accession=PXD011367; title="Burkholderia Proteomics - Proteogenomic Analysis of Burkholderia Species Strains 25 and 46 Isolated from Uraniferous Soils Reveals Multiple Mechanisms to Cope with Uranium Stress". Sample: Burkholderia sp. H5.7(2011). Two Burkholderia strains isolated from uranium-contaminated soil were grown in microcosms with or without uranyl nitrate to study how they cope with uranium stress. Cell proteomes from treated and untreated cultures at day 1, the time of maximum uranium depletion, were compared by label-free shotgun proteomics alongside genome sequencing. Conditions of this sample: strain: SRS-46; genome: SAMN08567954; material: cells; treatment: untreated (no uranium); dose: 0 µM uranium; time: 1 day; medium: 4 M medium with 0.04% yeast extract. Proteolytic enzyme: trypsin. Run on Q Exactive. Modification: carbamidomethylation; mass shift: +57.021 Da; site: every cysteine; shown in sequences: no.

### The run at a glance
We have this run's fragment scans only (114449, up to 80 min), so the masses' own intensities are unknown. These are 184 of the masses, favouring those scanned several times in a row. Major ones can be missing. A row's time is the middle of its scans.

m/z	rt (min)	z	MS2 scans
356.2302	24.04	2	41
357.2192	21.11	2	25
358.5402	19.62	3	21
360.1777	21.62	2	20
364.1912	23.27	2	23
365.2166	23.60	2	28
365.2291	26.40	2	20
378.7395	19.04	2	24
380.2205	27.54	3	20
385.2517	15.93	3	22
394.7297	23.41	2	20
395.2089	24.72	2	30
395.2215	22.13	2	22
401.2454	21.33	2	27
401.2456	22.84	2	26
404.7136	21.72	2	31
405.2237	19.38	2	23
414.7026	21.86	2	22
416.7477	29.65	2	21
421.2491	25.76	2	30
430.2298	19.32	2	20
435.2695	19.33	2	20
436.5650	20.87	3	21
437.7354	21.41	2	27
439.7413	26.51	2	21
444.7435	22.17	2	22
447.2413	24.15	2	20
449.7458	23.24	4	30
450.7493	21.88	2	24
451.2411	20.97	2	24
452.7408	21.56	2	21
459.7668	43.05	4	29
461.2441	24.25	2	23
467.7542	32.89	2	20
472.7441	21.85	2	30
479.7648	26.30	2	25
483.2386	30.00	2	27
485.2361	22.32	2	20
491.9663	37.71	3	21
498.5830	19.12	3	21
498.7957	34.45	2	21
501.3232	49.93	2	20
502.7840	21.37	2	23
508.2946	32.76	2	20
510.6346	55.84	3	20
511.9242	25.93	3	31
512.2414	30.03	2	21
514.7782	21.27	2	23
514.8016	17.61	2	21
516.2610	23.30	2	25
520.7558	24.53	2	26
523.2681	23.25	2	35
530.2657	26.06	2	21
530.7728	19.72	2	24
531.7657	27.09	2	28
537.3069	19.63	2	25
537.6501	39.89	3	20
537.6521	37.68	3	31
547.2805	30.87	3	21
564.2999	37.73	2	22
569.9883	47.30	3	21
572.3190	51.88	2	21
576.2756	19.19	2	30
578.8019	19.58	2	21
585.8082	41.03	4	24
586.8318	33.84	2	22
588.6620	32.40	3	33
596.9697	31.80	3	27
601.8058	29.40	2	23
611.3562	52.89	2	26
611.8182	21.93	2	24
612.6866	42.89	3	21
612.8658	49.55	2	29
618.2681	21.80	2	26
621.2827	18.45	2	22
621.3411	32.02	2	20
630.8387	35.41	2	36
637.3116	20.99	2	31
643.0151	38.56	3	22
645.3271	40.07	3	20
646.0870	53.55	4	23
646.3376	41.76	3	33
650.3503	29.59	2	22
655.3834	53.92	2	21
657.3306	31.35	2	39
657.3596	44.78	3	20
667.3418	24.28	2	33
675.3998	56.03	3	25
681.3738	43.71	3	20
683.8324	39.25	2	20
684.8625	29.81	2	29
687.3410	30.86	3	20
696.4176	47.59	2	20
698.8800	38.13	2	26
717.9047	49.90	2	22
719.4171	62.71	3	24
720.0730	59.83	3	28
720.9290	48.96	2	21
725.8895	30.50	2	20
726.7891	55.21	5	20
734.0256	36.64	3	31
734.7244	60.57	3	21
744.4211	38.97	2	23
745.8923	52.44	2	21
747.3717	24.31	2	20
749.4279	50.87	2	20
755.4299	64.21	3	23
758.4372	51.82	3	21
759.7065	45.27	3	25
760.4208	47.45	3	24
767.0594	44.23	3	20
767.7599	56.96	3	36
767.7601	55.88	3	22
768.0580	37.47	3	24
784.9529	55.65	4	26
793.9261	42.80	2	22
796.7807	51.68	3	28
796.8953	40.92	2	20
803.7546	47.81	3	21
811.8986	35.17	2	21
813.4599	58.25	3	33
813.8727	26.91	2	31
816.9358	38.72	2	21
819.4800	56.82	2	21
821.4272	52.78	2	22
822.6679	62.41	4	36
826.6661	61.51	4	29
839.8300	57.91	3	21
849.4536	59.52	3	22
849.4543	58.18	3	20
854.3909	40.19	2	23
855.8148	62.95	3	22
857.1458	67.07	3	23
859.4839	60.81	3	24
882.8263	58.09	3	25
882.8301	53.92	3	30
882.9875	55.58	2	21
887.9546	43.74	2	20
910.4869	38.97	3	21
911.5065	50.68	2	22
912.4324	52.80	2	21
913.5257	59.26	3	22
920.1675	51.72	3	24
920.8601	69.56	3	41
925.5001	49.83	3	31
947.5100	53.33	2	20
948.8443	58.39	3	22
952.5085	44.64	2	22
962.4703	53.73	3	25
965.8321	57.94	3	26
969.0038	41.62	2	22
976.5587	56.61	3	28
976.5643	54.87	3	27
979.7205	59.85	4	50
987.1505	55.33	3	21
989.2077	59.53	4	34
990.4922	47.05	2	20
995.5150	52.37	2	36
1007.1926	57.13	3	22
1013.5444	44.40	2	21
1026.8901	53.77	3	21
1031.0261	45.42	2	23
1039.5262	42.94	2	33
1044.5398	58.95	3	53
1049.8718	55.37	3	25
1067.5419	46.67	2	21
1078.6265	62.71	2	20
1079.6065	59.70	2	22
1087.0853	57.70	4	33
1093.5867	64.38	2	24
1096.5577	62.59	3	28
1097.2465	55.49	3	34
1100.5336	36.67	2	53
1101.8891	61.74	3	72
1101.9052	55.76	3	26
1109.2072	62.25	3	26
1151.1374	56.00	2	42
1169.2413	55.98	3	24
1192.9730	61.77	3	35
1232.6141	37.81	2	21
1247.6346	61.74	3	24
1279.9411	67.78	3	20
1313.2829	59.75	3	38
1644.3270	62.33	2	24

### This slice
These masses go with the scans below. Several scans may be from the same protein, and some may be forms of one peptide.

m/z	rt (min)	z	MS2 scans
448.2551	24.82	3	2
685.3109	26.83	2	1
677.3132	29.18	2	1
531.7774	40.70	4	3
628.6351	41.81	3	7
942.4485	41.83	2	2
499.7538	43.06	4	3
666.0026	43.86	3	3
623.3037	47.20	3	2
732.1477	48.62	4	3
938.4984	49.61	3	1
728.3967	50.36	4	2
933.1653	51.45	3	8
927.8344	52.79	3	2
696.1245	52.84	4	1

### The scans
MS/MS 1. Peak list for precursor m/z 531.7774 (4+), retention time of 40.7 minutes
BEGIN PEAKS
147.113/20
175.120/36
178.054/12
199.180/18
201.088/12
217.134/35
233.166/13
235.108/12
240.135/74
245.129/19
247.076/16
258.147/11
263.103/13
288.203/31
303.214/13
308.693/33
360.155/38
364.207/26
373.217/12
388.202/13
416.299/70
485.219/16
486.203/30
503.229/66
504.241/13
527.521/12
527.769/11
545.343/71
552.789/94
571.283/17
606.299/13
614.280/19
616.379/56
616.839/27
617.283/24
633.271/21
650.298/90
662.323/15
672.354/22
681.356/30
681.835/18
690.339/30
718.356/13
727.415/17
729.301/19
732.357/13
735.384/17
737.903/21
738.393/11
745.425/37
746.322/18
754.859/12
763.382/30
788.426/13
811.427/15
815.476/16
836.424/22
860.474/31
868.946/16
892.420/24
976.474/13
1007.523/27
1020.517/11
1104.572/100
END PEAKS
Fragment matches: 147.113 -> y(1) +K, 303.214 -> y(2) +R, 416.299 -> y(3) +L, 545.343 -> y(4) +E, 616.379 -> y(5) +A, 308.693 -> y(5)++, 745.425 -> y(6) +E, 373.217 -> y(6)++, 1007.523 -> y(8) +FD, 1104.572 -> y(9) +P, 552.789 -> y(9)++, 616.839 -> y(10)++ +K, 681.356 -> y(11)++ +E, 737.903 -> y(12)++ +I, 811.427 -> y(13)++ +F, 868.946 -> y(14)++ +D, 388.202 -> b(4), 503.229 -> b(5) +D, 650.298 -> b(6) +F, 763.382 -> b(7) +I, 892.420 -> b(8) +E, 1020.517 -> b(9) +K, 690.339 -> b(12)++ +PFD, 754.859 -> b(13)++ +E, 727.415 -> y(6)-H2O, 364.207 -> y(6)-H2O++, 672.354 -> y(11)-H2O++, 240.135 -> b(3)-NH3, 485.219 -> b(5)-H2O, 486.203 -> b(5)-NH3, 633.271 -> b(6)-NH3, 735.384 -> a(7), 527.521 -> precursor-NH3++++, 201.088 -> int. EA, 217.134 -> int. PF-CO, 235.108 -> int. DF-CO, 245.129 -> int. PF, 247.076 -> int. MD, 258.147 -> int. EK, 263.103 -> int. DF, 360.155 -> int. PFD, 527.769 -> precursor-NH3++++ M+1
Leading candidate: KGAMDFIEKPFDEAELRK
Chance of being right: 0.99
Source protein: Response regulator (styR, A0A095FFG9, Burkholderia cepacia)

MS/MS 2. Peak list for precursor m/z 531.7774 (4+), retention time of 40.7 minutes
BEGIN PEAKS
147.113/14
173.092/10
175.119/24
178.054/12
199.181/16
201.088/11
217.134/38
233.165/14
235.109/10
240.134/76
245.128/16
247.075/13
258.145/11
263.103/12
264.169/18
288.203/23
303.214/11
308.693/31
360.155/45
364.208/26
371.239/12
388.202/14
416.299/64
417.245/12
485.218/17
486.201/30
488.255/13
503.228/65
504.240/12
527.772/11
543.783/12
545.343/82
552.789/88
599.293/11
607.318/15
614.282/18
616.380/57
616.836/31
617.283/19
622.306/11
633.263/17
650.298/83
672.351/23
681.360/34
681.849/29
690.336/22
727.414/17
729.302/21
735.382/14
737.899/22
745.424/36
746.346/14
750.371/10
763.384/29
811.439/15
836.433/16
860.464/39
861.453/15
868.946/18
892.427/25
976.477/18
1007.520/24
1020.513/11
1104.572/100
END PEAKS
The same precursor as scan 1 and at about the same time. Shared peaks include scan 1's y(8), y(9), y(9)++, y(10)++, y(11)++, y(12)++, y(13)++ and y(14)++.
Fragment matches: 147.113 -> y(1) +K, 303.214 -> y(2) +R, 416.299 -> y(3) +L, 545.343 -> y(4) +E, 616.380 -> y(5) +A, 308.693 -> y(5)++, 745.424 -> y(6) +E, 1007.520 -> y(8) +FD, 1104.572 -> y(9) +P, 552.789 -> y(9)++, 616.836 -> y(10)++ +K, 681.360 -> y(11)++ +E, 737.899 -> y(12)++ +I, 811.439 -> y(13)++ +F, 868.946 -> y(14)++ +D, 388.202 -> b(4), 503.228 -> b(5) +D, 650.298 -> b(6) +F, 763.384 -> b(7) +I, 892.427 -> b(8) +E, 1020.513 -> b(9) +K, 690.336 -> b(12)++ +PFD, 264.169 -> y(4)-H2O++, 727.414 -> y(6)-H2O, 364.208 -> y(6)-H2O++, 543.783 -> y(9)-H2O++, 672.351 -> y(11)-H2O++, 240.134 -> b(3)-NH3, 485.218 -> b(5)-H2O, 486.201 -> b(5)-NH3, 622.306 -> a(6), 735.382 -> a(7), 173.092 -> int. EA-CO, 201.088 -> int. EA, 217.134 -> int. PF-CO, 235.109 -> int. DF-CO, 245.128 -> int. PF, 247.075 -> int. MD, 258.145 -> int. EK, 263.103 -> int. DF, 360.155 -> int. PFD
Leading candidate: KGAMDFIEKPFDEAELRK
Chance of being right: 0.99
Source protein: Response regulator (styR, A0A095FFG9, Burkholderia cepacia)

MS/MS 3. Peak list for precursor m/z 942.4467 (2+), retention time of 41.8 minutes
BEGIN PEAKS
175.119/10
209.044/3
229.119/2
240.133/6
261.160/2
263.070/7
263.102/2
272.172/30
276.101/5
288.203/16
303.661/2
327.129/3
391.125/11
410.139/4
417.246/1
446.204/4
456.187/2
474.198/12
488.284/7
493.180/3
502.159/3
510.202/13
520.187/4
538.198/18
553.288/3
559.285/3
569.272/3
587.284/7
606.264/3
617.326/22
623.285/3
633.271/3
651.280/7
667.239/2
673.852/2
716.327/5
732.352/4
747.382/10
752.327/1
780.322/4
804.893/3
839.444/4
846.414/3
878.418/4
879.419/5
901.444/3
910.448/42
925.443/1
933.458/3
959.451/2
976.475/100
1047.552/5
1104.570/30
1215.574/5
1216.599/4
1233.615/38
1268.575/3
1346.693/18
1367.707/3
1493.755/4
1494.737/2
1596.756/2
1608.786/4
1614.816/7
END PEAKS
Fragment matches: 175.119 -> y(1) +R, 288.203 -> y(2) +L, 417.246 -> y(3) +E, 488.284 -> y(4) +A, 617.326 -> y(5) +E, 732.352 -> y(6) +D, 879.419 -> y(7) +F, 976.475 -> y(8) +P, 1104.570 -> y(9) +K, 1233.615 -> y(10) +E, 1346.693 -> y(11) +I, 673.852 -> y(11)++, 1493.755 -> y(12) +F, 747.382 -> y(12)++, 1608.786 -> y(13) +D, 804.893 -> y(13)++, 878.418 -> y(14)++ +M[Oxidation], 276.101 -> b(3) +GAM[Oxidation], 391.125 -> b(4) +D, 538.198 -> b(5) +F, 651.280 -> b(6) +I, 780.322 -> b(7) +E, 959.451 -> y(8)-NH3, 1216.599 -> y(10)-NH3, 846.414 -> y(14)-CH4SO++, 327.129 -> b(4)-CH4SO, 474.198 -> b(5)-CH4SO, 520.187 -> b(5)-H2O, 587.284 -> b(6)-CH4SO, 633.271 -> b(6)-H2O, 716.327 -> b(7)-CH4SO, 446.204 -> b(8)-NH3++, 510.202 -> a(5), 623.285 -> a(6), 752.327 -> a(7), 910.448 -> precursor-CH4SO++, 261.160 -> int. FI, 263.070 -> int. M[Oxidation]D, 263.102 -> int. DF, 410.139 -> int. M[Oxidation]DF
Leading candidate: GAM[Oxidation]DFIEKPFDEAELR
Chance of being right: 0.99
Source protein: Response regulator (styR, A0A095FFG9, Burkholderia cepacia)

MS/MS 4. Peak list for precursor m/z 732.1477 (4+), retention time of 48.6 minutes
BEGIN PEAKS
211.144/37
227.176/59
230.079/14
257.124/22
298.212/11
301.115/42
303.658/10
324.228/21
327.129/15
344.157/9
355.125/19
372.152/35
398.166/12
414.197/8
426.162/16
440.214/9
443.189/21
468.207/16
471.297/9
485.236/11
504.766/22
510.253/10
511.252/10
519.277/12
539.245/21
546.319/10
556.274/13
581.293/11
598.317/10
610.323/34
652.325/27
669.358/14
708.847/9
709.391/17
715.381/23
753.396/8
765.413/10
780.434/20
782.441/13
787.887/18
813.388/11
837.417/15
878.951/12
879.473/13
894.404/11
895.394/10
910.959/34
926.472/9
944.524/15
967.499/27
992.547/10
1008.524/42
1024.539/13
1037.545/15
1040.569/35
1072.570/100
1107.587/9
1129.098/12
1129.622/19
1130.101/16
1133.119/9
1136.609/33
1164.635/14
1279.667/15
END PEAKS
Fragment matches: 610.323 -> y(5), 709.391 -> y(6) +V, 780.434 -> y(7) +A, 1008.524 -> y(9) +PM, 504.766 -> y(9)++, 1107.587 -> y(10) +V, 708.847 -> y(13)++ +HGD, 787.887 -> y(15)++ +TG, 837.417 -> y(16)++ +V, 910.959 -> y(17)++ +F, 967.499 -> y(18)++ +I, 1072.570 -> y(20)++ +PI, 715.381 -> y(20)+++, 1129.098 -> y(21)++ +L, 1164.635 -> y(22)++ +A, 227.176 -> b(2) +LI, 298.212 -> b(3) +A, 598.317 -> b(6) +DNA, 669.358 -> b(7) +A, 782.441 -> b(8) +L, 944.524 -> y(9)-CH4SO, 878.951 -> y(17)-CH4SO++, 1040.569 -> y(20)-CH4SO++, 510.253 -> b(5)-NH3, 581.293 -> b(6)-NH3, 652.325 -> b(7)-NH3, 765.413 -> b(8)-NH3, 211.144 -> int. LP, 230.079 -> int. DN, 257.124 -> int. NAA, 301.115 -> int. ADN, 324.228 -> int. LPI, 372.152 -> int. ADNA, 414.197 -> int. IADN, 471.297 -> int. PIIF
Leading candidate: LIADNAALPIIFVTGHGDVPMAVSTM[Oxidation]KK
Chance of being right: 0.99
Source protein: Response regulator (styR, A0A095FFG9, Burkholderia cepacia)

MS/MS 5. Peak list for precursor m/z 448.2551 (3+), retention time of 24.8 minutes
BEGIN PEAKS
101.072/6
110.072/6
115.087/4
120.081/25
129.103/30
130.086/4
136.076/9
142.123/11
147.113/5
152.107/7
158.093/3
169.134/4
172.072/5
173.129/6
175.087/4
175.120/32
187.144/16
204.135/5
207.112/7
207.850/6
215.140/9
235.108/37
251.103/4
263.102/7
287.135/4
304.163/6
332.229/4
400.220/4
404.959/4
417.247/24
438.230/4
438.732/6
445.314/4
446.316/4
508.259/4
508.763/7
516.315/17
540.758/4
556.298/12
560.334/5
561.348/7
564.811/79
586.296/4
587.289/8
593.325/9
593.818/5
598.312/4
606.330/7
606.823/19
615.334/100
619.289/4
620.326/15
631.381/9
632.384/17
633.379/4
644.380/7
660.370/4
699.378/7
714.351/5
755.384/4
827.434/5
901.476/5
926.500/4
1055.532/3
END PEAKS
Fragment matches: 175.120 -> y(1) +R, 304.163 -> y(2) +E, 417.247 -> y(3) +L, 516.315 -> y(4) +V, 644.380 -> y(5) +Q, 901.476 -> y(7) +EQ, 564.811 -> y(9)++ +AR, 615.334 -> y(10)++ +T, 215.140 -> b(2) +LT, 699.378 -> b(6), 827.434 -> b(7) +Q, 926.500 -> b(8) +V, 158.093 -> y(1)-NH3, 287.135 -> y(2)-NH3, 400.220 -> y(3)-NH3, 556.298 -> y(9)-NH3++, 606.330 -> y(10)-H2O++, 606.823 -> y(10)-NH3++, 187.144 -> a(2), 101.072 -> imm. Q
Leading candidate: LTAREQQVLER
Chance of being right: 0.99
Source protein: Response regulator (styR, A0A095FFG9, Burkholderia cepacia)

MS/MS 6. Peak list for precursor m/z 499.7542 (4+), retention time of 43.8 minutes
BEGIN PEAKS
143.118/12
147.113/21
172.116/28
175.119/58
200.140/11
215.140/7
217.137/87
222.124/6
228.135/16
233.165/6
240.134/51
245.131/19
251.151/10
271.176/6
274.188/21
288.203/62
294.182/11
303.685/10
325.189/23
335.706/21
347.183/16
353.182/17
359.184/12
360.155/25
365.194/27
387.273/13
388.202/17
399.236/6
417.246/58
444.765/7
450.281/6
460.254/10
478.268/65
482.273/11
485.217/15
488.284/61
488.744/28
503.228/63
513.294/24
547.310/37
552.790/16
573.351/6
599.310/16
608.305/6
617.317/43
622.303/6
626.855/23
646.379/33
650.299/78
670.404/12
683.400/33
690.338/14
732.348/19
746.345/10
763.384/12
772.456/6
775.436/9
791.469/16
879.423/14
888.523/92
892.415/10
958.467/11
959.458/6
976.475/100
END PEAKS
Against scan 1, the neutral mass is about 128.09 Da lighter. The peaks in common include scan 1's b(4), b(5), b(6), b(7), b(8) and b(12)++. Shifted by that mass: scan 1's y(2) to 175.119 (y(1) here), y(3) to 288.203 (y(2) here), y(4) to 417.246 (y(3) here), y(5) to 488.284 (y(4) here), y(8) to 879.423 (y(7) here).
Fragment matches: 175.119 -> y(1) +R, 288.203 -> y(2) +L, 417.246 -> y(3) +E, 488.284 -> y(4) +A, 732.348 -> y(6) +DE, 879.423 -> y(7) +F, 976.475 -> y(8) +P, 488.744 -> y(8)++, 552.790 -> y(9)++ +K, 388.202 -> b(4), 503.228 -> b(5) +D, 650.299 -> b(6) +F, 763.384 -> b(7) +I, 892.415 -> b(8) +E, 690.338 -> b(12)++, 271.176 -> y(2)-NH3, 399.236 -> y(3)-H2O, 599.310 -> y(5)-H2O, 958.467 -> y(8)-H2O, 959.458 -> y(8)-NH3, 608.305 -> y(10)-H2O++, 240.134 -> b(3)-NH3, 485.217 -> b(5)-H2O, 746.345 -> b(7)-NH3, 622.303 -> a(6), 245.131 -> int. PF, 360.155 -> int. PFD
Leading candidate: KGAMDFIEKPFDEAELR
Chance of being right: 0.99
Source protein: Response regulator (styR, A0A095FFG9, Burkholderia cepacia)

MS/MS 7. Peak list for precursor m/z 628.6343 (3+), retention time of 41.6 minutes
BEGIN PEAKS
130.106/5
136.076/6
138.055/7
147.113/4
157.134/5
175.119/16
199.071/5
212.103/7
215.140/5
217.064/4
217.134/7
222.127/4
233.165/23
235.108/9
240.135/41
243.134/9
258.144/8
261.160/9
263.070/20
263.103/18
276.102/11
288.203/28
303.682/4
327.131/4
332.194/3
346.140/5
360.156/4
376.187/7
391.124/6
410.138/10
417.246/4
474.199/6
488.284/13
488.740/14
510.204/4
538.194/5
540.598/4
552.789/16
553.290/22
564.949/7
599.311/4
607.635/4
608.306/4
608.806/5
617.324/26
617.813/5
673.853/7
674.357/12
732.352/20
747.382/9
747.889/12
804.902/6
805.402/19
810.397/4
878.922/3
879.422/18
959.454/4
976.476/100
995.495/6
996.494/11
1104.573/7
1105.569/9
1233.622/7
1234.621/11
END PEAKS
Same neutral mass as scan 3, in a different charge state and at about the same time. The peaks in common include that scan's y(6), y(7), y(8), y(9), y(10), y(11)++, y(12)++ and y(13)++.
Fragment matches: 175.119 -> y(1) +R, 288.203 -> y(2) +L, 417.246 -> y(3) +E, 488.284 -> y(4) +A, 617.324 -> y(5) +E, 732.352 -> y(6) +D, 879.422 -> y(7) +F, 976.476 -> y(8) +P, 488.740 -> y(8)++, 1104.573 -> y(9) +K, 552.789 -> y(9)++, 1233.622 -> y(10) +E, 673.853 -> y(11)++ +I, 747.382 -> y(12)++ +F, 804.902 -> y(13)++ +D, 276.102 -> b(3) +GAM[Oxidation], 538.194 -> b(5) +DF, 599.311 -> y(5)-H2O, 959.454 -> y(8)-NH3, 608.306 -> y(10)-H2O++, 212.103 -> b(3)-CH4SO, 327.131 -> b(4)-CH4SO, 474.199 -> b(5)-CH4SO, 510.204 -> a(5), 215.140 -> int. IE-CO, 233.165 -> int. FI-CO, 235.108 -> int. DF-CO, 240.135 -> int. EK-H2O, 243.134 -> int. IE, 258.144 -> int. EK, 261.160 -> int. FI, 263.070 -> int. M[Oxidation]D, 263.103 -> int. DF, 360.156 -> int. PFD, 376.187 -> int. DFI, 410.138 -> int. M[Oxidation]DF, 608.806 -> y(10)-H2O++ M+1, 747.889 -> y(12)++ M+1, 1105.569 -> y(9) M+1, 1234.621 -> y(10) M+1
Leading candidate: GAM[Oxidation]DFIEKPFDEAELR
Chance of being right: 0.99
Source protein: Response regulator (styR, A0A095FFG9, Burkholderia cepacia)

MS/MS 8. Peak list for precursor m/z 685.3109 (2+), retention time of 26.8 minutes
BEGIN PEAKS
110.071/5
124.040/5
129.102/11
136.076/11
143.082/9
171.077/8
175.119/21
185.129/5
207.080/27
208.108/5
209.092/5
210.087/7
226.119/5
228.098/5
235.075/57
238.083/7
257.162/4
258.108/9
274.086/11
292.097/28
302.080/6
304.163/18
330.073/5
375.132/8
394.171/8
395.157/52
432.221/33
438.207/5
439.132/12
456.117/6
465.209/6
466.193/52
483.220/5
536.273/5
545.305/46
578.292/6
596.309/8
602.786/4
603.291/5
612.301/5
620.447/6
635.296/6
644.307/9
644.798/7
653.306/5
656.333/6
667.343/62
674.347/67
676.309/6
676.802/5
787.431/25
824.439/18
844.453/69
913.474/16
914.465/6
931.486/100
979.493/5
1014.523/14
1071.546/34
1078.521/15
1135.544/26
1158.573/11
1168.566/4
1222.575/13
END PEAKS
Fragment matches: 175.119 -> y(1) +R, 304.163 -> y(2) +E, 432.221 -> y(3) +Q, 545.305 -> y(4) +L, 674.347 -> y(5) +E, 787.431 -> y(6) +L, 844.453 -> y(7) +G, 931.486 -> y(8) +S, 1078.521 -> y(9) +M[Oxidation], 1135.544 -> y(10) +G, 1222.575 -> y(11) +S, 235.075 -> b(2) +M[Oxidation]S, 292.097 -> b(3) +G, 439.132 -> b(4) +M[Oxidation], 656.333 -> y(5)-H2O, 913.474 -> y(8)-H2O, 914.465 -> y(8)-NH3, 1014.523 -> y(9)-CH4SO, 1071.546 -> y(10)-CH4SO, 1158.573 -> y(11)-CH4SO, 602.786 -> y(11)-H2O++, 171.077 -> b(2)-CH4SO, 228.098 -> b(3)-CH4SO, 274.086 -> b(3)-H2O, 375.132 -> b(4)-CH4SO, 207.080 -> a(2), 653.306 -> precursor-CH4SO++, 676.309 -> precursor-H2O++, 676.802 -> precursor-NH3++, 258.108 -> int. QE, 603.291 -> y(11)-H2O++ M+1
Leading candidate: M[Oxidation]SGM[Oxidation]SGLELQER
Chance of being right: 0.99
Source protein: Response regulator (styR, A0A095FFG9, Burkholderia cepacia)

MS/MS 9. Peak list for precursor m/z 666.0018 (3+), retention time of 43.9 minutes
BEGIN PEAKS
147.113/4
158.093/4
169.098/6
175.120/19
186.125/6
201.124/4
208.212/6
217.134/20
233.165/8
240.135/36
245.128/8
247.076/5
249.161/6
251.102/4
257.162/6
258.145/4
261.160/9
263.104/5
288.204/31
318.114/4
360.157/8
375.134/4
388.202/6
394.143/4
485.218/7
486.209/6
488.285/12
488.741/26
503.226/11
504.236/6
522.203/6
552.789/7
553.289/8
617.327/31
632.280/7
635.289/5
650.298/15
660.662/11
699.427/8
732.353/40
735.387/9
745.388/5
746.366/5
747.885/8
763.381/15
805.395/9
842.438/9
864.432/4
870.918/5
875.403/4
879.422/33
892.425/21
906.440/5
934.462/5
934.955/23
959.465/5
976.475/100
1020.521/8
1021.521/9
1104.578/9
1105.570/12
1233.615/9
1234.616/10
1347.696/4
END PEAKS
The same neutral mass as scan 6, at another charge and at about the same time. The peaks in common include scan 6's y(1), y(2), y(4), y(6), y(7), y(8), y(8)++ and y(9)++.
Fragment matches: 175.120 -> y(1) +R, 288.204 -> y(2) +L, 488.285 -> y(4) +AE, 617.327 -> y(5) +E, 732.353 -> y(6) +D, 879.422 -> y(7) +F, 976.475 -> y(8) +P, 488.741 -> y(8)++, 1104.578 -> y(9) +K, 552.789 -> y(9)++, 1233.615 -> y(10) +E, 186.125 -> b(2) +KG, 257.162 -> b(3) +A, 388.202 -> b(4) +M, 503.226 -> b(5) +D, 650.298 -> b(6) +F, 763.381 -> b(7) +I, 892.425 -> b(8) +E, 1020.521 -> b(9) +K, 158.093 -> y(1)-NH3, 169.098 -> b(2)-NH3, 240.135 -> b(3)-NH3, 485.218 -> b(5)-H2O, 875.403 -> b(8)-NH3, 735.387 -> a(7), 864.432 -> a(8), 217.134 -> int. PF-CO, 233.165 -> int. FI-CO, 245.128 -> int. PF, 247.076 -> int. MD, 258.145 -> int. EK, 261.160 -> int. FI, 263.104 -> int. DF, 318.114 -> int. AMD, 360.157 -> int. PFD, 375.134 -> int. GAMD, 394.143 -> int. MDF, 553.289 -> y(9)++ M+1, 1021.521 -> b(9) M+1, 1234.616 -> y(10) M+1
Leading candidate: KGAMDFIEKPFDEAELR
Chance of being right: 0.99
Source protein: Response regulator (styR, A0A095FFG9, Burkholderia cepacia)

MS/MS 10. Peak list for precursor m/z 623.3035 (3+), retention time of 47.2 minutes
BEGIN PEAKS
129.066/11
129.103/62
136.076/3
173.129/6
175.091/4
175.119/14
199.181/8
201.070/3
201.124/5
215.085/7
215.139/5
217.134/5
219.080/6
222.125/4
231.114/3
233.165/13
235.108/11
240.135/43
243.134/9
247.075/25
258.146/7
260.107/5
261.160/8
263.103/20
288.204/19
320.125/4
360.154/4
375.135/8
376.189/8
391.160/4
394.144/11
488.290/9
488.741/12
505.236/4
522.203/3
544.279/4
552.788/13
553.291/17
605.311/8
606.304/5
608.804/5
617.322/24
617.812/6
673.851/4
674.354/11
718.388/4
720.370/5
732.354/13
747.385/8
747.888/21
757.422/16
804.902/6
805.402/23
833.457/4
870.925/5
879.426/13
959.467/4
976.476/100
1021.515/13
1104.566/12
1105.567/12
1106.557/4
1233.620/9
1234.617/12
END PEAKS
Relative to scan 3, this peptide measures about 15.99 Da lighter. Shared peaks include scan 3's y(6), y(7), y(8), y(9), y(10), y(11)++, y(12)++ and y(13)++. Shifted by that mass: scan 3's b(3) to 260.107, b(4) to 375.135, b(5) to 522.203.
Fragment matches: 175.119 -> y(1) +R, 288.204 -> y(2) +L, 617.322 -> y(5) +EAE, 732.354 -> y(6) +D, 879.426 -> y(7) +F, 976.476 -> y(8) +P, 488.741 -> y(8)++, 1104.566 -> y(9) +K, 552.788 -> y(9)++, 1233.620 -> y(10) +E, 673.851 -> y(11)++ +I, 747.385 -> y(12)++ +F, 804.902 -> y(13)++ +D, 129.066 -> b(2) +GA, 260.107 -> b(3) +M, 375.135 -> b(4) +D, 522.203 -> b(5) +F, 544.279 -> y(9)-NH3++, 360.154 -> int. PFD, 376.189 -> int. DFI, 394.144 -> int. MDF, 553.291 -> y(9)++ M+1, 1105.567 -> y(9) M+1, 1234.617 -> y(10) M+1
Leading candidate: GAMDFIEKPFDEAELR
Chance of being right: 0.99
Source protein: Response regulator (styR, A0A095FFG9, Burkholderia cepacia)

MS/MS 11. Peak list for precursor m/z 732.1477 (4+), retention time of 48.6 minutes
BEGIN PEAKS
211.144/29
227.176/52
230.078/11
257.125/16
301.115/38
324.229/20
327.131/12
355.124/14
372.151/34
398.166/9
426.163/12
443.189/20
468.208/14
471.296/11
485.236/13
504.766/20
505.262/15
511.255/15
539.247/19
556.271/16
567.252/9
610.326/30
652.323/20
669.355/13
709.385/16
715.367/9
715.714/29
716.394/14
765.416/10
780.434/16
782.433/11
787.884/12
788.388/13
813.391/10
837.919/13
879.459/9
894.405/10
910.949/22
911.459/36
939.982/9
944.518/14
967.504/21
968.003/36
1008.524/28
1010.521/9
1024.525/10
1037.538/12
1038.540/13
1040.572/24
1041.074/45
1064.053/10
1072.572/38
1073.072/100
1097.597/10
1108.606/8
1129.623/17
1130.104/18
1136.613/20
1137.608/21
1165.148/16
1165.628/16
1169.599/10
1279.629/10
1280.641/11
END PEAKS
The same precursor as scan 4 and at about the same time. Recurring here: that scan's y(7), y(9), y(9)++, y(15)++, y(17)++, y(18)++, y(20)++ and y(20)+++.
Fragment matches: 610.326 -> y(5), 709.385 -> y(6) +V, 780.434 -> y(7) +A, 911.459 -> y(8) +M, 1008.524 -> y(9) +P, 504.766 -> y(9)++, 1279.629 -> y(12) +GDV, 787.884 -> y(15)++ +TGH, 910.949 -> y(17)++ +FV, 967.504 -> y(18)++ +I, 1072.572 -> y(20)++ +PI, 715.367 -> y(20)+++, 227.176 -> b(2) +LI, 669.355 -> b(7), 782.433 -> b(8) +L, 944.518 -> y(9)-CH4SO, 1064.053 -> y(20)-NH3++, 652.323 -> b(7)-NH3, 765.416 -> b(8)-NH3, 257.125 -> int. NAA, 301.115 -> int. ADN, 324.229 -> int. LPI, 372.151 -> int. ADNA, 471.296 -> int. PIIF, 788.388 -> y(15)++ M+1, 968.003 -> y(18)++ M+1, 1280.641 -> y(12) M+1
Leading candidate: LIADNAALPIIFVTGHGDVPMAVSTM[Oxidation]KK
Chance of being right: 0.90
Source protein: Response regulator (styR, A0A095FFG9, Burkholderia cepacia)

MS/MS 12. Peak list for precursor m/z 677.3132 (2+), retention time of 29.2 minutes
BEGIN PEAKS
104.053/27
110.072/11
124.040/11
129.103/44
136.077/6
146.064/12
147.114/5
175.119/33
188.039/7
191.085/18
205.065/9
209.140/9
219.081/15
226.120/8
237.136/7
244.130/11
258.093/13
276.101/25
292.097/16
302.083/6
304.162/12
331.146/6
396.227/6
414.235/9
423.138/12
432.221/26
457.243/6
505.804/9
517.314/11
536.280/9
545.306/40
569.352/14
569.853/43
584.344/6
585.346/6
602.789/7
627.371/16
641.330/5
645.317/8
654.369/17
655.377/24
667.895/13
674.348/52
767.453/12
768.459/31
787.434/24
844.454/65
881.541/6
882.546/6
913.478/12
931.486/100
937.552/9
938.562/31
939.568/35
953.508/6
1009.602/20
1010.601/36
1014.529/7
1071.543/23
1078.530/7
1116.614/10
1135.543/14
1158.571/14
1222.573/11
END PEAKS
Against scan 8, this peptide measures about 16.00 Da lighter. Shared peaks include that scan's y(4), y(5), y(6), y(7), y(8), y(9), y(10) and y(11). Moved by the same mass: that scan's b(2) to 219.081, b(3) to 276.101, b(4) to 423.138.
Fragment matches: 175.119 -> y(1) +R, 304.162 -> y(2) +E, 432.221 -> y(3) +Q, 545.306 -> y(4) +L, 674.348 -> y(5) +E, 787.434 -> y(6) +L, 844.454 -> y(7) +G, 931.486 -> y(8) +S, 1078.530 -> y(9) +M[Oxidation], 1135.543 -> y(10) +G, 1222.573 -> y(11) +S, 219.081 -> b(2) +MS, 276.101 -> b(3) +G, 423.138 -> b(4) +M[Oxidation], 913.478 -> y(8)-H2O, 457.243 -> y(8)-H2O++, 1014.529 -> y(9)-CH4SO, 1071.543 -> y(10)-CH4SO, 1158.571 -> y(11)-CH4SO, 602.789 -> y(11)-H2O++, 258.093 -> b(3)-H2O, 191.085 -> a(2), 645.317 -> precursor-CH4SO++, 205.065 -> int. GM[Oxidation], 292.097 -> int. SGM[Oxidation], 104.053 -> imm. M
Leading candidate: MSGM[Oxidation]SGLELQER
Chance of being right: 0.99
Source protein: Response regulator (styR, A0A095FFG9, Burkholderia cepacia)
Probable second peptide in the scan: VDKAGIIHATIGR/2 at m/z 675.90, with 414.235 -> b(4), 517.314 -> y(5), 584.344 -> b(6), 654.369 -> y(6), 767.453 -> y(7)

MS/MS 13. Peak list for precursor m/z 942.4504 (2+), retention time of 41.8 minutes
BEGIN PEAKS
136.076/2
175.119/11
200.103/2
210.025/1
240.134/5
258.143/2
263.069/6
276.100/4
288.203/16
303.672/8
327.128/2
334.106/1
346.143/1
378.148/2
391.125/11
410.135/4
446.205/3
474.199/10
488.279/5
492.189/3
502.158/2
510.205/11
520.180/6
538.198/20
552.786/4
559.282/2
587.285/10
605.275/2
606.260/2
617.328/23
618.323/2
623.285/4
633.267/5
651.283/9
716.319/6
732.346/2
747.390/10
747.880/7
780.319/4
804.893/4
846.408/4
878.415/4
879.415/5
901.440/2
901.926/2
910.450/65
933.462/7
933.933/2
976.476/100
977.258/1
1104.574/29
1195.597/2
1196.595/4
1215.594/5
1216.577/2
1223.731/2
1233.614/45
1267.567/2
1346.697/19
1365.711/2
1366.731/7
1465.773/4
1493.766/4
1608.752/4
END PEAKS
The same neutral mass as scan 7, at another charge and at about the same time. Recurring here: that scan's y(6), y(7), y(8), y(9), y(9)++, y(10), y(12)++ and y(13)++.
Fragment matches: 175.119 -> y(1) +R, 288.203 -> y(2) +L, 488.279 -> y(4) +AE, 617.328 -> y(5) +E, 732.346 -> y(6) +D, 879.415 -> y(7) +F, 976.476 -> y(8) +P, 1104.574 -> y(9) +K, 552.786 -> y(9)++, 1233.614 -> y(10) +E, 1346.697 -> y(11) +I, 1493.766 -> y(12) +F, 747.390 -> y(12)++, 804.893 -> y(13)++ +D, 878.415 -> y(14)++ +M[Oxidation], 276.100 -> b(3) +GAM[Oxidation], 391.125 -> b(4) +D, 538.198 -> b(5) +F, 651.283 -> b(6) +I, 780.319 -> b(7) +E, 1267.567 -> b(11), 1215.594 -> y(10)-H2O, 1216.577 -> y(10)-NH3, 327.128 -> b(4)-CH4SO, 474.199 -> b(5)-CH4SO, 520.180 -> b(5)-H2O, 587.285 -> b(6)-CH4SO, 633.267 -> b(6)-H2O, 446.205 -> b(8)-NH3++, 510.205 -> a(5), 623.285 -> a(6), 910.450 -> precursor-CH4SO++, 933.933 -> precursor-NH3++, 240.134 -> int. EK-H2O, 258.143 -> int. EK, 263.069 -> int. M[Oxidation]D, 334.106 -> int. AM[Oxidation]D, 410.135 -> int. M[Oxidation]DF
Leading candidate: GAM[Oxidation]DFIEKPFDEAELR
Chance of being right: 0.99
Source protein: Response regulator (styR, A0A095FFG9, Burkholderia cepacia)

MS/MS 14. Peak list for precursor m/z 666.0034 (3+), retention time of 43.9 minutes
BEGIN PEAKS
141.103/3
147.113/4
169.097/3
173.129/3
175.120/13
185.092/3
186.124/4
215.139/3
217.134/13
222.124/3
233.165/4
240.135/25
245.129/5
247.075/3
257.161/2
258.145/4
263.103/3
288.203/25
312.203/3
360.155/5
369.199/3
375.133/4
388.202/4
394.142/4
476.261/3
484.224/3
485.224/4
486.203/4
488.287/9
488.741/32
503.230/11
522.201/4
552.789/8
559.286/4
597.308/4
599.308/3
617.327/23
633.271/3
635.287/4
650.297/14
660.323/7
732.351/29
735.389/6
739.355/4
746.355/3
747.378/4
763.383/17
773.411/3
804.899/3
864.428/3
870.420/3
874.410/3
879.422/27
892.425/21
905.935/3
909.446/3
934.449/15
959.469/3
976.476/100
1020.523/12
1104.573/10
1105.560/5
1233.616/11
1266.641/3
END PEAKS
The same neutral mass as scan 6, at another charge and at about the same time. Shared peaks include that scan's y(1), y(2), y(4), y(6), y(7), y(8), y(8)++ and y(9)++.
Fragment matches: 175.120 -> y(1) +R, 288.203 -> y(2) +L, 488.287 -> y(4) +AE, 617.327 -> y(5) +E, 732.351 -> y(6) +D, 879.422 -> y(7) +F, 976.476 -> y(8) +P, 488.741 -> y(8)++, 1104.573 -> y(9) +K, 552.789 -> y(9)++, 1233.616 -> y(10) +E, 804.899 -> y(13)++ +DFI, 870.420 -> y(14)++ +M, 905.935 -> y(15)++ +A, 934.449 -> y(16)++ +G, 186.124 -> b(2) +KG, 257.161 -> b(3) +A, 388.202 -> b(4) +M, 503.230 -> b(5) +D, 650.297 -> b(6) +F, 763.383 -> b(7) +I, 892.425 -> b(8) +E, 1020.523 -> b(9) +K, 559.286 -> b(10)++ +P, 169.097 -> b(2)-NH3, 240.135 -> b(3)-NH3, 485.224 -> b(5)-H2O, 486.203 -> b(5)-NH3, 633.271 -> b(6)-NH3, 746.355 -> b(7)-NH3, 874.410 -> b(8)-H2O, 735.389 -> a(7), 864.428 -> a(8), 660.323 -> precursor-NH3+++, 217.134 -> int. PF-CO, 245.129 -> int. PF, 247.075 -> int. MD, 258.145 -> int. EK, 263.103 -> int. DF, 360.155 -> int. PFD, 375.133 -> int. GAMD, 394.142 -> int. MDF
Leading candidate: KGAMDFIEKPFDEAELR
Chance of being right: 0.99
Source protein: Response regulator (styR, A0A095FFG9, Burkholderia cepacia)

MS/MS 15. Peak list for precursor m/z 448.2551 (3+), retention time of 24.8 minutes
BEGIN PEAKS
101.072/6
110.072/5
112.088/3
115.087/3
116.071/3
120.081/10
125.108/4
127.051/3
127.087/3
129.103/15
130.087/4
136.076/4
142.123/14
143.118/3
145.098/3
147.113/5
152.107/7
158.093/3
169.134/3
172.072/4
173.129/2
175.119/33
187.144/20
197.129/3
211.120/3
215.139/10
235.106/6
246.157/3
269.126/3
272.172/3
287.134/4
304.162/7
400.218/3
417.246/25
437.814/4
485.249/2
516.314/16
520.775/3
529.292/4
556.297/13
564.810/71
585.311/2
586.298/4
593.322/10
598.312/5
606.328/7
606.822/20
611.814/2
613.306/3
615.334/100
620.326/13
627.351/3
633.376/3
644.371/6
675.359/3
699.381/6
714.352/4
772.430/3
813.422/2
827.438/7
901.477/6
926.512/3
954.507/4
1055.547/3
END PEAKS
The same precursor as scan 5 and at about the same time. Shared peaks include scan 5's y(1), y(2), y(3), y(4), y(5), y(7), y(9)++ and y(10)++.
Fragment matches: 175.119 -> y(1) +R, 304.162 -> y(2) +E, 417.246 -> y(3) +L, 516.314 -> y(4) +V, 644.371 -> y(5) +Q, 772.430 -> y(6) +Q, 901.477 -> y(7) +E, 529.292 -> y(8)++ +R, 564.810 -> y(9)++ +A, 615.334 -> y(10)++ +T, 215.139 -> b(2) +LT, 699.381 -> b(6), 827.438 -> b(7) +Q, 926.512 -> b(8) +V, 158.093 -> y(1)-NH3, 287.134 -> y(2)-NH3, 400.218 -> y(3)-NH3, 627.351 -> y(5)-NH3, 520.775 -> y(8)-NH3++, 556.297 -> y(9)-NH3++, 606.328 -> y(10)-H2O++, 606.822 -> y(10)-NH3++, 197.129 -> b(2)-H2O, 187.144 -> a(2), 485.249 -> int. AREQ, 101.072 -> imm. Q, 112.088 -> imm. R-NH3
Leading candidate: LTAREQQVLER
Chance of being right: 0.99
Source protein: Response regulator (styR, A0A095FFG9, Burkholderia cepacia)

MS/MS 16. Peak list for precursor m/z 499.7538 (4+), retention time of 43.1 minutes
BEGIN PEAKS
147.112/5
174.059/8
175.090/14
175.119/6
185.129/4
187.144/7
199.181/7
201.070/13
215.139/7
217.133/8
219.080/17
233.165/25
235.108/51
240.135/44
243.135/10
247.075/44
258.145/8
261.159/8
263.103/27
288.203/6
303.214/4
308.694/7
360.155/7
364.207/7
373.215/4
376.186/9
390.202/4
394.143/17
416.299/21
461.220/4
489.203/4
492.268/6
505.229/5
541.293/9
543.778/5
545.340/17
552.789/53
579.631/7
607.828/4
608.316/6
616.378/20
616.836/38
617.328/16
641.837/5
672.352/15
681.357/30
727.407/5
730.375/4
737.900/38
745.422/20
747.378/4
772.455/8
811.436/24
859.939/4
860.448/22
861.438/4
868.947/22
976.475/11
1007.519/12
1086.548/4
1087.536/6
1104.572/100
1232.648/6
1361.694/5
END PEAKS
Relative to scan 1, the neutral mass is about 128.09 Da lighter. The peaks in common include that scan's y(8), y(9), y(9)++, y(10)++, y(11)++, y(12)++, y(13)++ and y(14)++.
Fragment matches: 147.112 -> y(1) +K, 303.214 -> y(2) +R, 416.299 -> y(3) +L, 545.340 -> y(4) +E, 616.378 -> y(5) +A, 308.694 -> y(5)++, 745.422 -> y(6) +E, 373.215 -> y(6)++, 860.448 -> y(7) +D, 1007.519 -> y(8) +F, 1104.572 -> y(9) +P, 552.789 -> y(9)++, 616.836 -> y(10)++ +K, 1361.694 -> y(11) +E, 681.357 -> y(11)++, 737.900 -> y(12)++ +I, 492.268 -> y(12)+++, 811.436 -> y(13)++ +F, 541.293 -> y(13)+++, 868.947 -> y(14)++ +D, 579.631 -> y(14)+++, 727.407 -> y(6)-H2O, 364.207 -> y(6)-H2O++, 1086.548 -> y(9)-H2O, 1087.536 -> y(9)-NH3, 543.778 -> y(9)-H2O++, 607.828 -> y(10)-H2O++, 608.316 -> y(10)-NH3++, 672.352 -> y(11)-H2O++, 859.939 -> y(14)-H2O++, 215.139 -> int. IE-CO, 219.080 -> int. MD-CO, 233.165 -> int. FI-CO, 235.108 -> int. DF-CO, 240.135 -> int. EK-H2O, 243.135 -> int. IE, 247.075 -> int. MD, 258.145 -> int. EK, 261.159 -> int. FI, 263.103 -> int. DF, 360.155 -> int. PFD, 376.186 -> int. DFI, 390.202 -> int. FIE, 394.143 -> int. MDF, 505.229 -> int. DFIE
Leading candidate: GAMDFIEKPFDEAELRK
Chance of being right: 0.99
Source protein: Response regulator (styR, A0A095FFG9, Burkholderia cepacia)

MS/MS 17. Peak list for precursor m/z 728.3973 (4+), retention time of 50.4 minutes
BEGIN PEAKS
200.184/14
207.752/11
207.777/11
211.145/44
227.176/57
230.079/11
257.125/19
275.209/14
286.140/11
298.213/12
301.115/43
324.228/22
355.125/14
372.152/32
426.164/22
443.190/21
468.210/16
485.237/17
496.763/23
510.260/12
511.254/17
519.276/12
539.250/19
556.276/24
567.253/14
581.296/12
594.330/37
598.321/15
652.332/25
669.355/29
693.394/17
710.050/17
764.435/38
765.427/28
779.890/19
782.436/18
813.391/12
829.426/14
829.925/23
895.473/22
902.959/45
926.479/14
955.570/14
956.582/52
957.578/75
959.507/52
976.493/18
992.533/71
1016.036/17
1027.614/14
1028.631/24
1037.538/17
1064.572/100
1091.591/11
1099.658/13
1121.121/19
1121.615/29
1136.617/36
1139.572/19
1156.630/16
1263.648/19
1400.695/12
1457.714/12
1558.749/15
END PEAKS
Fragment matches: 275.209 -> y(2) +KK, 594.330 -> y(5) +STM, 693.394 -> y(6) +V, 764.435 -> y(7) +A, 895.473 -> y(8) +M, 992.533 -> y(9) +P, 496.763 -> y(9)++, 1091.591 -> y(10) +V, 1263.648 -> y(12) +GD, 1400.695 -> y(13) +H, 1457.714 -> y(14) +G, 1558.749 -> y(15) +T, 779.890 -> y(15)++, 829.426 -> y(16)++ +V, 902.959 -> y(17)++ +F, 1016.036 -> y(19)++ +II, 1064.572 -> y(20)++ +P, 710.050 -> y(20)+++, 1121.121 -> y(21)++ +L, 1156.630 -> y(22)++ +A, 227.176 -> b(2) +LI, 298.213 -> b(3) +A, 598.321 -> b(6) +DNA, 669.355 -> b(7) +A, 782.436 -> b(8) +L, 959.507 -> b(19)++, 510.260 -> b(5)-NH3, 581.296 -> b(6)-NH3, 652.332 -> b(7)-NH3, 765.427 -> b(8)-NH3, 211.145 -> int. LP, 230.079 -> int. DN, 257.125 -> int. NAA, 301.115 -> int. ADN, 324.228 -> int. LPI, 372.152 -> int. ADNA, 829.925 -> y(16)++ M+1, 1121.615 -> y(21)++ M+1
Leading candidate: LIADNAALPIIFVTGHGDVPMAVSTMKK with an M+1 precursor
Chance of being right: 0.99
Source protein: Response regulator (styR, A0A095FFG9, Burkholderia cepacia)

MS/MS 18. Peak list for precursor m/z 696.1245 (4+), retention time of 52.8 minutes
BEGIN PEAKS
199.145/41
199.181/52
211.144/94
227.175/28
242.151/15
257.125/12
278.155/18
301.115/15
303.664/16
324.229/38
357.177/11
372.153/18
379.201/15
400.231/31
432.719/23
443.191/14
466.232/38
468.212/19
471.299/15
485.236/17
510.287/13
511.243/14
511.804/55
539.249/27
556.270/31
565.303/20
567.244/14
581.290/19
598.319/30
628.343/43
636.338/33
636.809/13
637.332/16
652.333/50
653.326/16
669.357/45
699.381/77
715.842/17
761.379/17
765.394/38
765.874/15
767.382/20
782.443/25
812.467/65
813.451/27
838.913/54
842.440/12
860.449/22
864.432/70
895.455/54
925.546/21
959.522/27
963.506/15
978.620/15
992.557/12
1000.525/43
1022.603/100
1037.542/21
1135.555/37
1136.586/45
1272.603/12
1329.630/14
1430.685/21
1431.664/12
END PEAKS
Relative to scan 4, this peptide measures about 144.09 Da lighter. Recurring here: that scan's b(2), b(6), b(7) and b(8). Moved by the same mass, divided by the ion's charge: scan 4's y(5) to 466.232 (y(4) here), y(6) to 565.303 (y(5) here), y(7) to 636.338 (y(6) here), y(9) to 864.432 (y(8) here), y(9)++ to 432.719 (y(8)++ here).
Fragment matches: 278.155 -> y(2) +MK, 379.201 -> y(3) +T, 466.232 -> y(4) +S, 565.303 -> y(5) +V, 636.338 -> y(6) +A, 767.382 -> y(7) +M, 864.432 -> y(8) +P, 432.719 -> y(8)++, 963.506 -> y(9) +V, 1135.555 -> y(11) +GD, 1272.603 -> y(12) +H, 636.809 -> y(12)++, 1329.630 -> y(13) +G, 1430.685 -> y(14) +T, 715.842 -> y(14)++, 838.913 -> y(16)++ +FV, 895.455 -> y(17)++ +I, 1000.525 -> y(19)++ +PI, 227.175 -> b(2) +LI, 598.319 -> b(6), 669.357 -> b(7) +A, 782.443 -> b(8) +L, 959.522 -> b(19)++, 581.290 -> b(6)-NH3, 652.333 -> b(7)-NH3, 199.181 -> a(2), 211.144 -> int. LP, 257.125 -> int. NAA, 301.115 -> int. ADN, 324.229 -> int. LPI, 372.153 -> int. ADNA, 471.299 -> int. PIIF
Leading candidate: LIADNAALPIIFVTGHGDVPMAVSTMK
Chance of being right: 0.99
Source protein: Response regulator (styR, A0A095FFG9, Burkholderia cepacia)

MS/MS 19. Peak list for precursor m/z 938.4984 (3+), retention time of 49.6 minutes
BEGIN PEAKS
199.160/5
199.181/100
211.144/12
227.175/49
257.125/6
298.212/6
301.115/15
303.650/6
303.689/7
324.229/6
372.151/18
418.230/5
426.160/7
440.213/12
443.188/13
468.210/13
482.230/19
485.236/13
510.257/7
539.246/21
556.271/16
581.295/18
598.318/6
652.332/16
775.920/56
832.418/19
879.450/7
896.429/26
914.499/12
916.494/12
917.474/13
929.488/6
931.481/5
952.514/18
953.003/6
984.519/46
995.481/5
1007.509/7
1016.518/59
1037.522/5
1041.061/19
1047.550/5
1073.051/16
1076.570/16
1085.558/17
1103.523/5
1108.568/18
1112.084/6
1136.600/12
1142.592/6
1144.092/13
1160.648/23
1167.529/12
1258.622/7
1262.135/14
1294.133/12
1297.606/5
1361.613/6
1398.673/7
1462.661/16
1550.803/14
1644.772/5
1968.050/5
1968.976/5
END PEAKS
Against scan 18, the neutral mass is about 32.00 Da heavier. Recurring here: scan 18's b(2) and b(6). Moved by the same mass, divided by the ion's charge: that scan's y(8) to 896.429, y(13) to 1361.613, y(14) to 1462.661, y(19)++ to 1016.518.
Fragment matches: 482.230 -> y(4), 581.295 -> y(5) +V, 652.332 -> y(6) +A, 896.429 -> y(8) +PM[Oxidation], 995.481 -> y(9) +V, 1167.529 -> y(11) +GD, 1361.613 -> y(13) +GH, 1462.661 -> y(14) +T, 1016.518 -> y(19)++, 1073.051 -> y(20)++ +L, 1108.568 -> y(21)++ +A, 1144.092 -> y(22)++ +A, 1258.622 -> y(24)++ +DN, 1294.133 -> y(25)++ +A, 227.175 -> b(2) +LI, 298.212 -> b(3) +A, 598.318 -> b(6) +DNA, 418.230 -> y(4)-CH4SO, 832.418 -> y(8)-CH4SO, 1398.673 -> y(14)-CH4SO, 984.519 -> y(19)-CH4SO++, 1007.509 -> y(19)-H2O++, 1041.061 -> y(20)-CH4SO++, 1076.570 -> y(21)-CH4SO++, 510.257 -> b(5)-NH3, 199.181 -> a(2), 211.144 -> int. LP, 257.125 -> int. NAA, 301.115 -> int. ADN, 324.229 -> int. LPI, 372.151 -> int. ADNA
Leading candidate: LIADNAALPIIFVTGHGDVPM[Oxidation]AVSTM[Oxidation]K
Chance of being right: 0.99
Source protein: Response regulator (styR, A0A095FFG9, Burkholderia cepacia)

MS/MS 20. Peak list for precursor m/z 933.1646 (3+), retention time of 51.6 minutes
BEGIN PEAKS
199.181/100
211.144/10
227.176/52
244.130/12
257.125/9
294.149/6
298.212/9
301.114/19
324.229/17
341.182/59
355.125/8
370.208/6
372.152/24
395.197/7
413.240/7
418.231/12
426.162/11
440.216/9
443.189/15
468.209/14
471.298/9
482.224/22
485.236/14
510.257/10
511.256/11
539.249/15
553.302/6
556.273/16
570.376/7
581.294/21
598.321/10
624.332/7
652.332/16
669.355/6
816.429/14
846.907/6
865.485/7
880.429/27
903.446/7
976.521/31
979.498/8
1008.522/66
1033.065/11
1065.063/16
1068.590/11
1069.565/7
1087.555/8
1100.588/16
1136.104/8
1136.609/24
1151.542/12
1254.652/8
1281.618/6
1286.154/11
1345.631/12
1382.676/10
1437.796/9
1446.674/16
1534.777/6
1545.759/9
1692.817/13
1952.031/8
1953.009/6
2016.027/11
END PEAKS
Relative to scan 19, the neutral mass is about 16.00 Da lighter. Recurring here: scan 19's b(2), b(3), b(6), y(4), y(5) and y(6). Moved by the same mass: scan 19's y(8) to 880.429, y(9) to 979.498, y(11) to 1151.542, y(13) to 1345.631, y(14) to 1446.674.
Fragment matches: 294.149 -> y(2) +M[Oxidation]K, 395.197 -> y(3) +T, 482.224 -> y(4) +S, 581.294 -> y(5) +V, 652.332 -> y(6) +A, 880.429 -> y(8) +PM, 979.498 -> y(9) +V, 1151.542 -> y(11) +GD, 1345.631 -> y(13) +GH, 1446.674 -> y(14) +T, 1545.759 -> y(15) +V, 1692.817 -> y(16) +F, 846.907 -> y(16)++, 903.446 -> y(17)++ +I, 2016.027 -> y(19) +PI, 1008.522 -> y(19)++, 1065.063 -> y(20)++ +L, 1100.588 -> y(21)++ +A, 1136.104 -> y(22)++ +A, 1286.154 -> y(25)++ +ADN, 227.176 -> b(2) +LI, 298.212 -> b(3) +A, 413.240 -> b(4) +D, 598.321 -> b(6) +NA, 669.355 -> b(7) +A, 418.231 -> y(4)-CH4SO, 816.429 -> y(8)-CH4SO, 539.249 -> y(10)-NH3++, 1382.676 -> y(14)-CH4SO, 1952.031 -> y(19)-CH4SO, 976.521 -> y(19)-CH4SO++, 1033.065 -> y(20)-CH4SO++, 510.257 -> b(5)-NH3, 199.181 -> a(2), 211.144 -> int. LP, 257.125 -> int. NAA, 301.114 -> int. ADN, 324.229 -> int. LPI, 370.208 -> int. NAAL, 372.152 -> int. ADNA, 471.298 -> int. PIIF
Leading candidate: LIADNAALPIIFVTGHGDVPMAVSTM[Oxidation]K
Chance of being right: 0.99
Source protein: Response regulator (styR, A0A095FFG9, Burkholderia cepacia)

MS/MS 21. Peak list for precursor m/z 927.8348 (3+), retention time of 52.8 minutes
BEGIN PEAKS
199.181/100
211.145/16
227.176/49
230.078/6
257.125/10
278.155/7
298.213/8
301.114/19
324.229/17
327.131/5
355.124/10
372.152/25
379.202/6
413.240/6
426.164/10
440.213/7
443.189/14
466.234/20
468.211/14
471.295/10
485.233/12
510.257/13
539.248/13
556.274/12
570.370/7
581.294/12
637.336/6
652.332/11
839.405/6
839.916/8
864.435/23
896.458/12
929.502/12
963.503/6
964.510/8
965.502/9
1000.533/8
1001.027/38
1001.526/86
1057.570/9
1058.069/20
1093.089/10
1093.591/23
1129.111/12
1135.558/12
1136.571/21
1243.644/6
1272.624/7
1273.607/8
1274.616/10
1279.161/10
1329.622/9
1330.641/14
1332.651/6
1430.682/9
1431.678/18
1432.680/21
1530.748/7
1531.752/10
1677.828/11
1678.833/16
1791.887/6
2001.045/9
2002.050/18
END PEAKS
The same neutral mass as scan 18, in a different charge state and at about the same time. The peaks in common include that scan's y(4), y(8), y(9), y(11), y(12), y(13), y(14) and y(19)++.
Fragment matches: 278.155 -> y(2) +MK, 379.202 -> y(3) +T, 466.234 -> y(4) +S, 864.435 -> y(8), 963.503 -> y(9) +V, 1135.558 -> y(11) +GD, 1272.624 -> y(12) +H, 1329.622 -> y(13) +G, 1430.682 -> y(14) +T, 1000.533 -> y(19)++, 227.176 -> b(2) +LI, 298.213 -> b(3) +A, 413.240 -> b(4) +D, 510.257 -> b(5)-NH3, 581.294 -> b(6)-NH3, 652.332 -> b(7)-NH3, 199.181 -> a(2), 257.125 -> int. NAA, 301.114 -> int. ADN, 324.229 -> int. LPI, 372.152 -> int. ADNA, 471.295 -> int. PIIF, 570.370 -> int. PIIFV
Leading candidate: LIADNAALPIIFVTGHGDVPMAVSTMK
Chance of being right: 0.99
Source protein: Response regulator (styR, A0A095FFG9, Burkholderia cepacia)

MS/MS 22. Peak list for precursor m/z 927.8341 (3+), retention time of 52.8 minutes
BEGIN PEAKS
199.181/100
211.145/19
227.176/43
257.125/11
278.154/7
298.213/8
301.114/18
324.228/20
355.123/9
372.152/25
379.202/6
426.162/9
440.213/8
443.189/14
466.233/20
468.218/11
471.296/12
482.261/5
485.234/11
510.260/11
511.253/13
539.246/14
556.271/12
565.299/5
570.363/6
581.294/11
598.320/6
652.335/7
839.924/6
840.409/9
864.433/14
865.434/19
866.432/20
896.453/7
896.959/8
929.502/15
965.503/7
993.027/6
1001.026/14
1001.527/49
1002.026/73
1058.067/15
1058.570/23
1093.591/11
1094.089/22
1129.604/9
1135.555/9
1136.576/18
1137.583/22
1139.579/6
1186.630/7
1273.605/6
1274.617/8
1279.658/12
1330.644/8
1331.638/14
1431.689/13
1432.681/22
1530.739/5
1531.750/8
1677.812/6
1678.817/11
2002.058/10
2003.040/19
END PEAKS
Same precursor as scan 21 and at about the same time. Recurring here: that scan's b(2), b(3), y(2), y(3), y(4), y(8) and y(11).
Fragment matches: 278.154 -> y(2) +MK, 379.202 -> y(3) +T, 466.233 -> y(4) +S, 565.299 -> y(5) +V, 864.433 -> y(8) +PMA, 1135.555 -> y(11) +GDV, 227.176 -> b(2) +LI, 298.213 -> b(3) +A, 598.320 -> b(6) +DNA, 510.260 -> b(5)-NH3, 581.294 -> b(6)-NH3, 652.335 -> b(7)-NH3, 199.181 -> a(2), 257.125 -> int. NAA, 301.114 -> int. ADN, 324.228 -> int. LPI, 372.152 -> int. ADNA, 471.296 -> int. PIIF, 570.363 -> int. PIIFV
Leading candidate: LIADNAALPIIFVTGHGDVPMAVSTMK
Chance of being right: 0.90
Source protein: Response regulator (styR, A0A095FFG9, Burkholderia cepacia)

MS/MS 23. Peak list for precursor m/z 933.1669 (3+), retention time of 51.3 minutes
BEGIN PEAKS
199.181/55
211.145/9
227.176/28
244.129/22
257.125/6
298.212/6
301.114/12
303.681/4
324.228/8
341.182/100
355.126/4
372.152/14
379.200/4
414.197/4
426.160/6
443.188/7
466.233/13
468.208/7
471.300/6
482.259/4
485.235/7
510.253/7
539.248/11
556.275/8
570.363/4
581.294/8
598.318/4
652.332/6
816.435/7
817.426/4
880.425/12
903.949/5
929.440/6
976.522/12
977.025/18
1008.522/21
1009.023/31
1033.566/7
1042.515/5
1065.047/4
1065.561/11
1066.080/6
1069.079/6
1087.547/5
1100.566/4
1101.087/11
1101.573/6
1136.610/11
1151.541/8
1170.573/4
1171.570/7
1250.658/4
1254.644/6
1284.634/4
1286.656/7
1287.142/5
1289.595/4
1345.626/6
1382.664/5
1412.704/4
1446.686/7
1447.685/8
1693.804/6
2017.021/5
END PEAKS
The same precursor as scan 20 and at about the same time. A modification may sit on another residue here, which would move the fragments between the two sites. The peaks in common include scan 20's b(2), b(3), b(6), y(8), y(11), y(13) and y(19)++.
Fragment matches: 379.200 -> y(3) +TMK, 466.233 -> y(4) +S, 880.425 -> y(8), 1151.541 -> y(11) +GDV, 1345.626 -> y(13) +GH, 1008.522 -> y(19)++, 227.176 -> b(2) +LI, 298.212 -> b(3) +A, 598.318 -> b(6) +DNA, 539.248 -> y(10)-NH3++, 1087.547 -> y(11)-CH4SO, 1382.664 -> y(14)-CH4SO, 976.522 -> y(19)-CH4SO++, 510.253 -> b(5)-NH3, 581.294 -> b(6)-NH3, 652.332 -> b(7)-NH3, 199.181 -> a(2), 257.125 -> int. NAA, 301.114 -> int. ADN, 324.228 -> int. LPI, 372.152 -> int. ADNA, 414.197 -> int. IADN, 570.363 -> int. PIIFV, 977.025 -> y(19)-CH4SO++ M+1, 1009.023 -> y(19)++ M+1
Leading candidate: LIADNAALPIIFVTGHGDVPM[Oxidation]AVSTMK
Chance of being right: 0.90
Source protein: Response regulator (styR, A0A095FFG9, Burkholderia cepacia)

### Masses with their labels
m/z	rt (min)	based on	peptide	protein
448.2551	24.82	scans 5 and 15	LTAREQQVLER	styR
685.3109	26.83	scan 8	M[Oxidation]SGM[Oxidation]SGLELQER	styR
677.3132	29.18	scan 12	MSGM[Oxidation]SGLELQER	styR
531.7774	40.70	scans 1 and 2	KGAMDFIEKPFDEAELRK	styR
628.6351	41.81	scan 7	GAM[Oxidation]DFIEKPFDEAELR	styR
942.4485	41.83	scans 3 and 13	GAM[Oxidation]DFIEKPFDEAELR	styR
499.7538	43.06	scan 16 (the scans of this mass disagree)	GAMDFIEKPFDEAELRK	styR
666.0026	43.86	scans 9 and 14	KGAMDFIEKPFDEAELR	styR
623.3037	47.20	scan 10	GAMDFIEKPFDEAELR	styR
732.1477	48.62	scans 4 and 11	LIADNAALPIIFVTGHGDVPMAVSTM[Oxidation]KK	styR
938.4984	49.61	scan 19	LIADNAALPIIFVTGHGDVPM[Oxidation]AVSTM[Oxidation]K	styR
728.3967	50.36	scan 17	LIADNAALPIIFVTGHGDVPMAVSTMKK with an M+1 precursor	styR
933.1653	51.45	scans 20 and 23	LIADNAALPIIFVTGHGDVPMAVSTM[Oxidation]K	styR
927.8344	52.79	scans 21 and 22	LIADNAALPIIFVTGHGDVPMAVSTMK	styR
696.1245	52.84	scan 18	LIADNAALPIIFVTGHGDVPMAVSTMK	styR

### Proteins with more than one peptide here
- Scans 1, 2, 3, 4, 5, 6, 7, 8, 9, 10, 11, 12, 13, 14, 15, 16, 17, 18, 19, 20, 21, 22 and 23: 8 peptides of Response regulator (styR, A0A095FFG9, Burkholderia cepacia). These scans cover residues 67-123 and 152-162 of its 212 residues.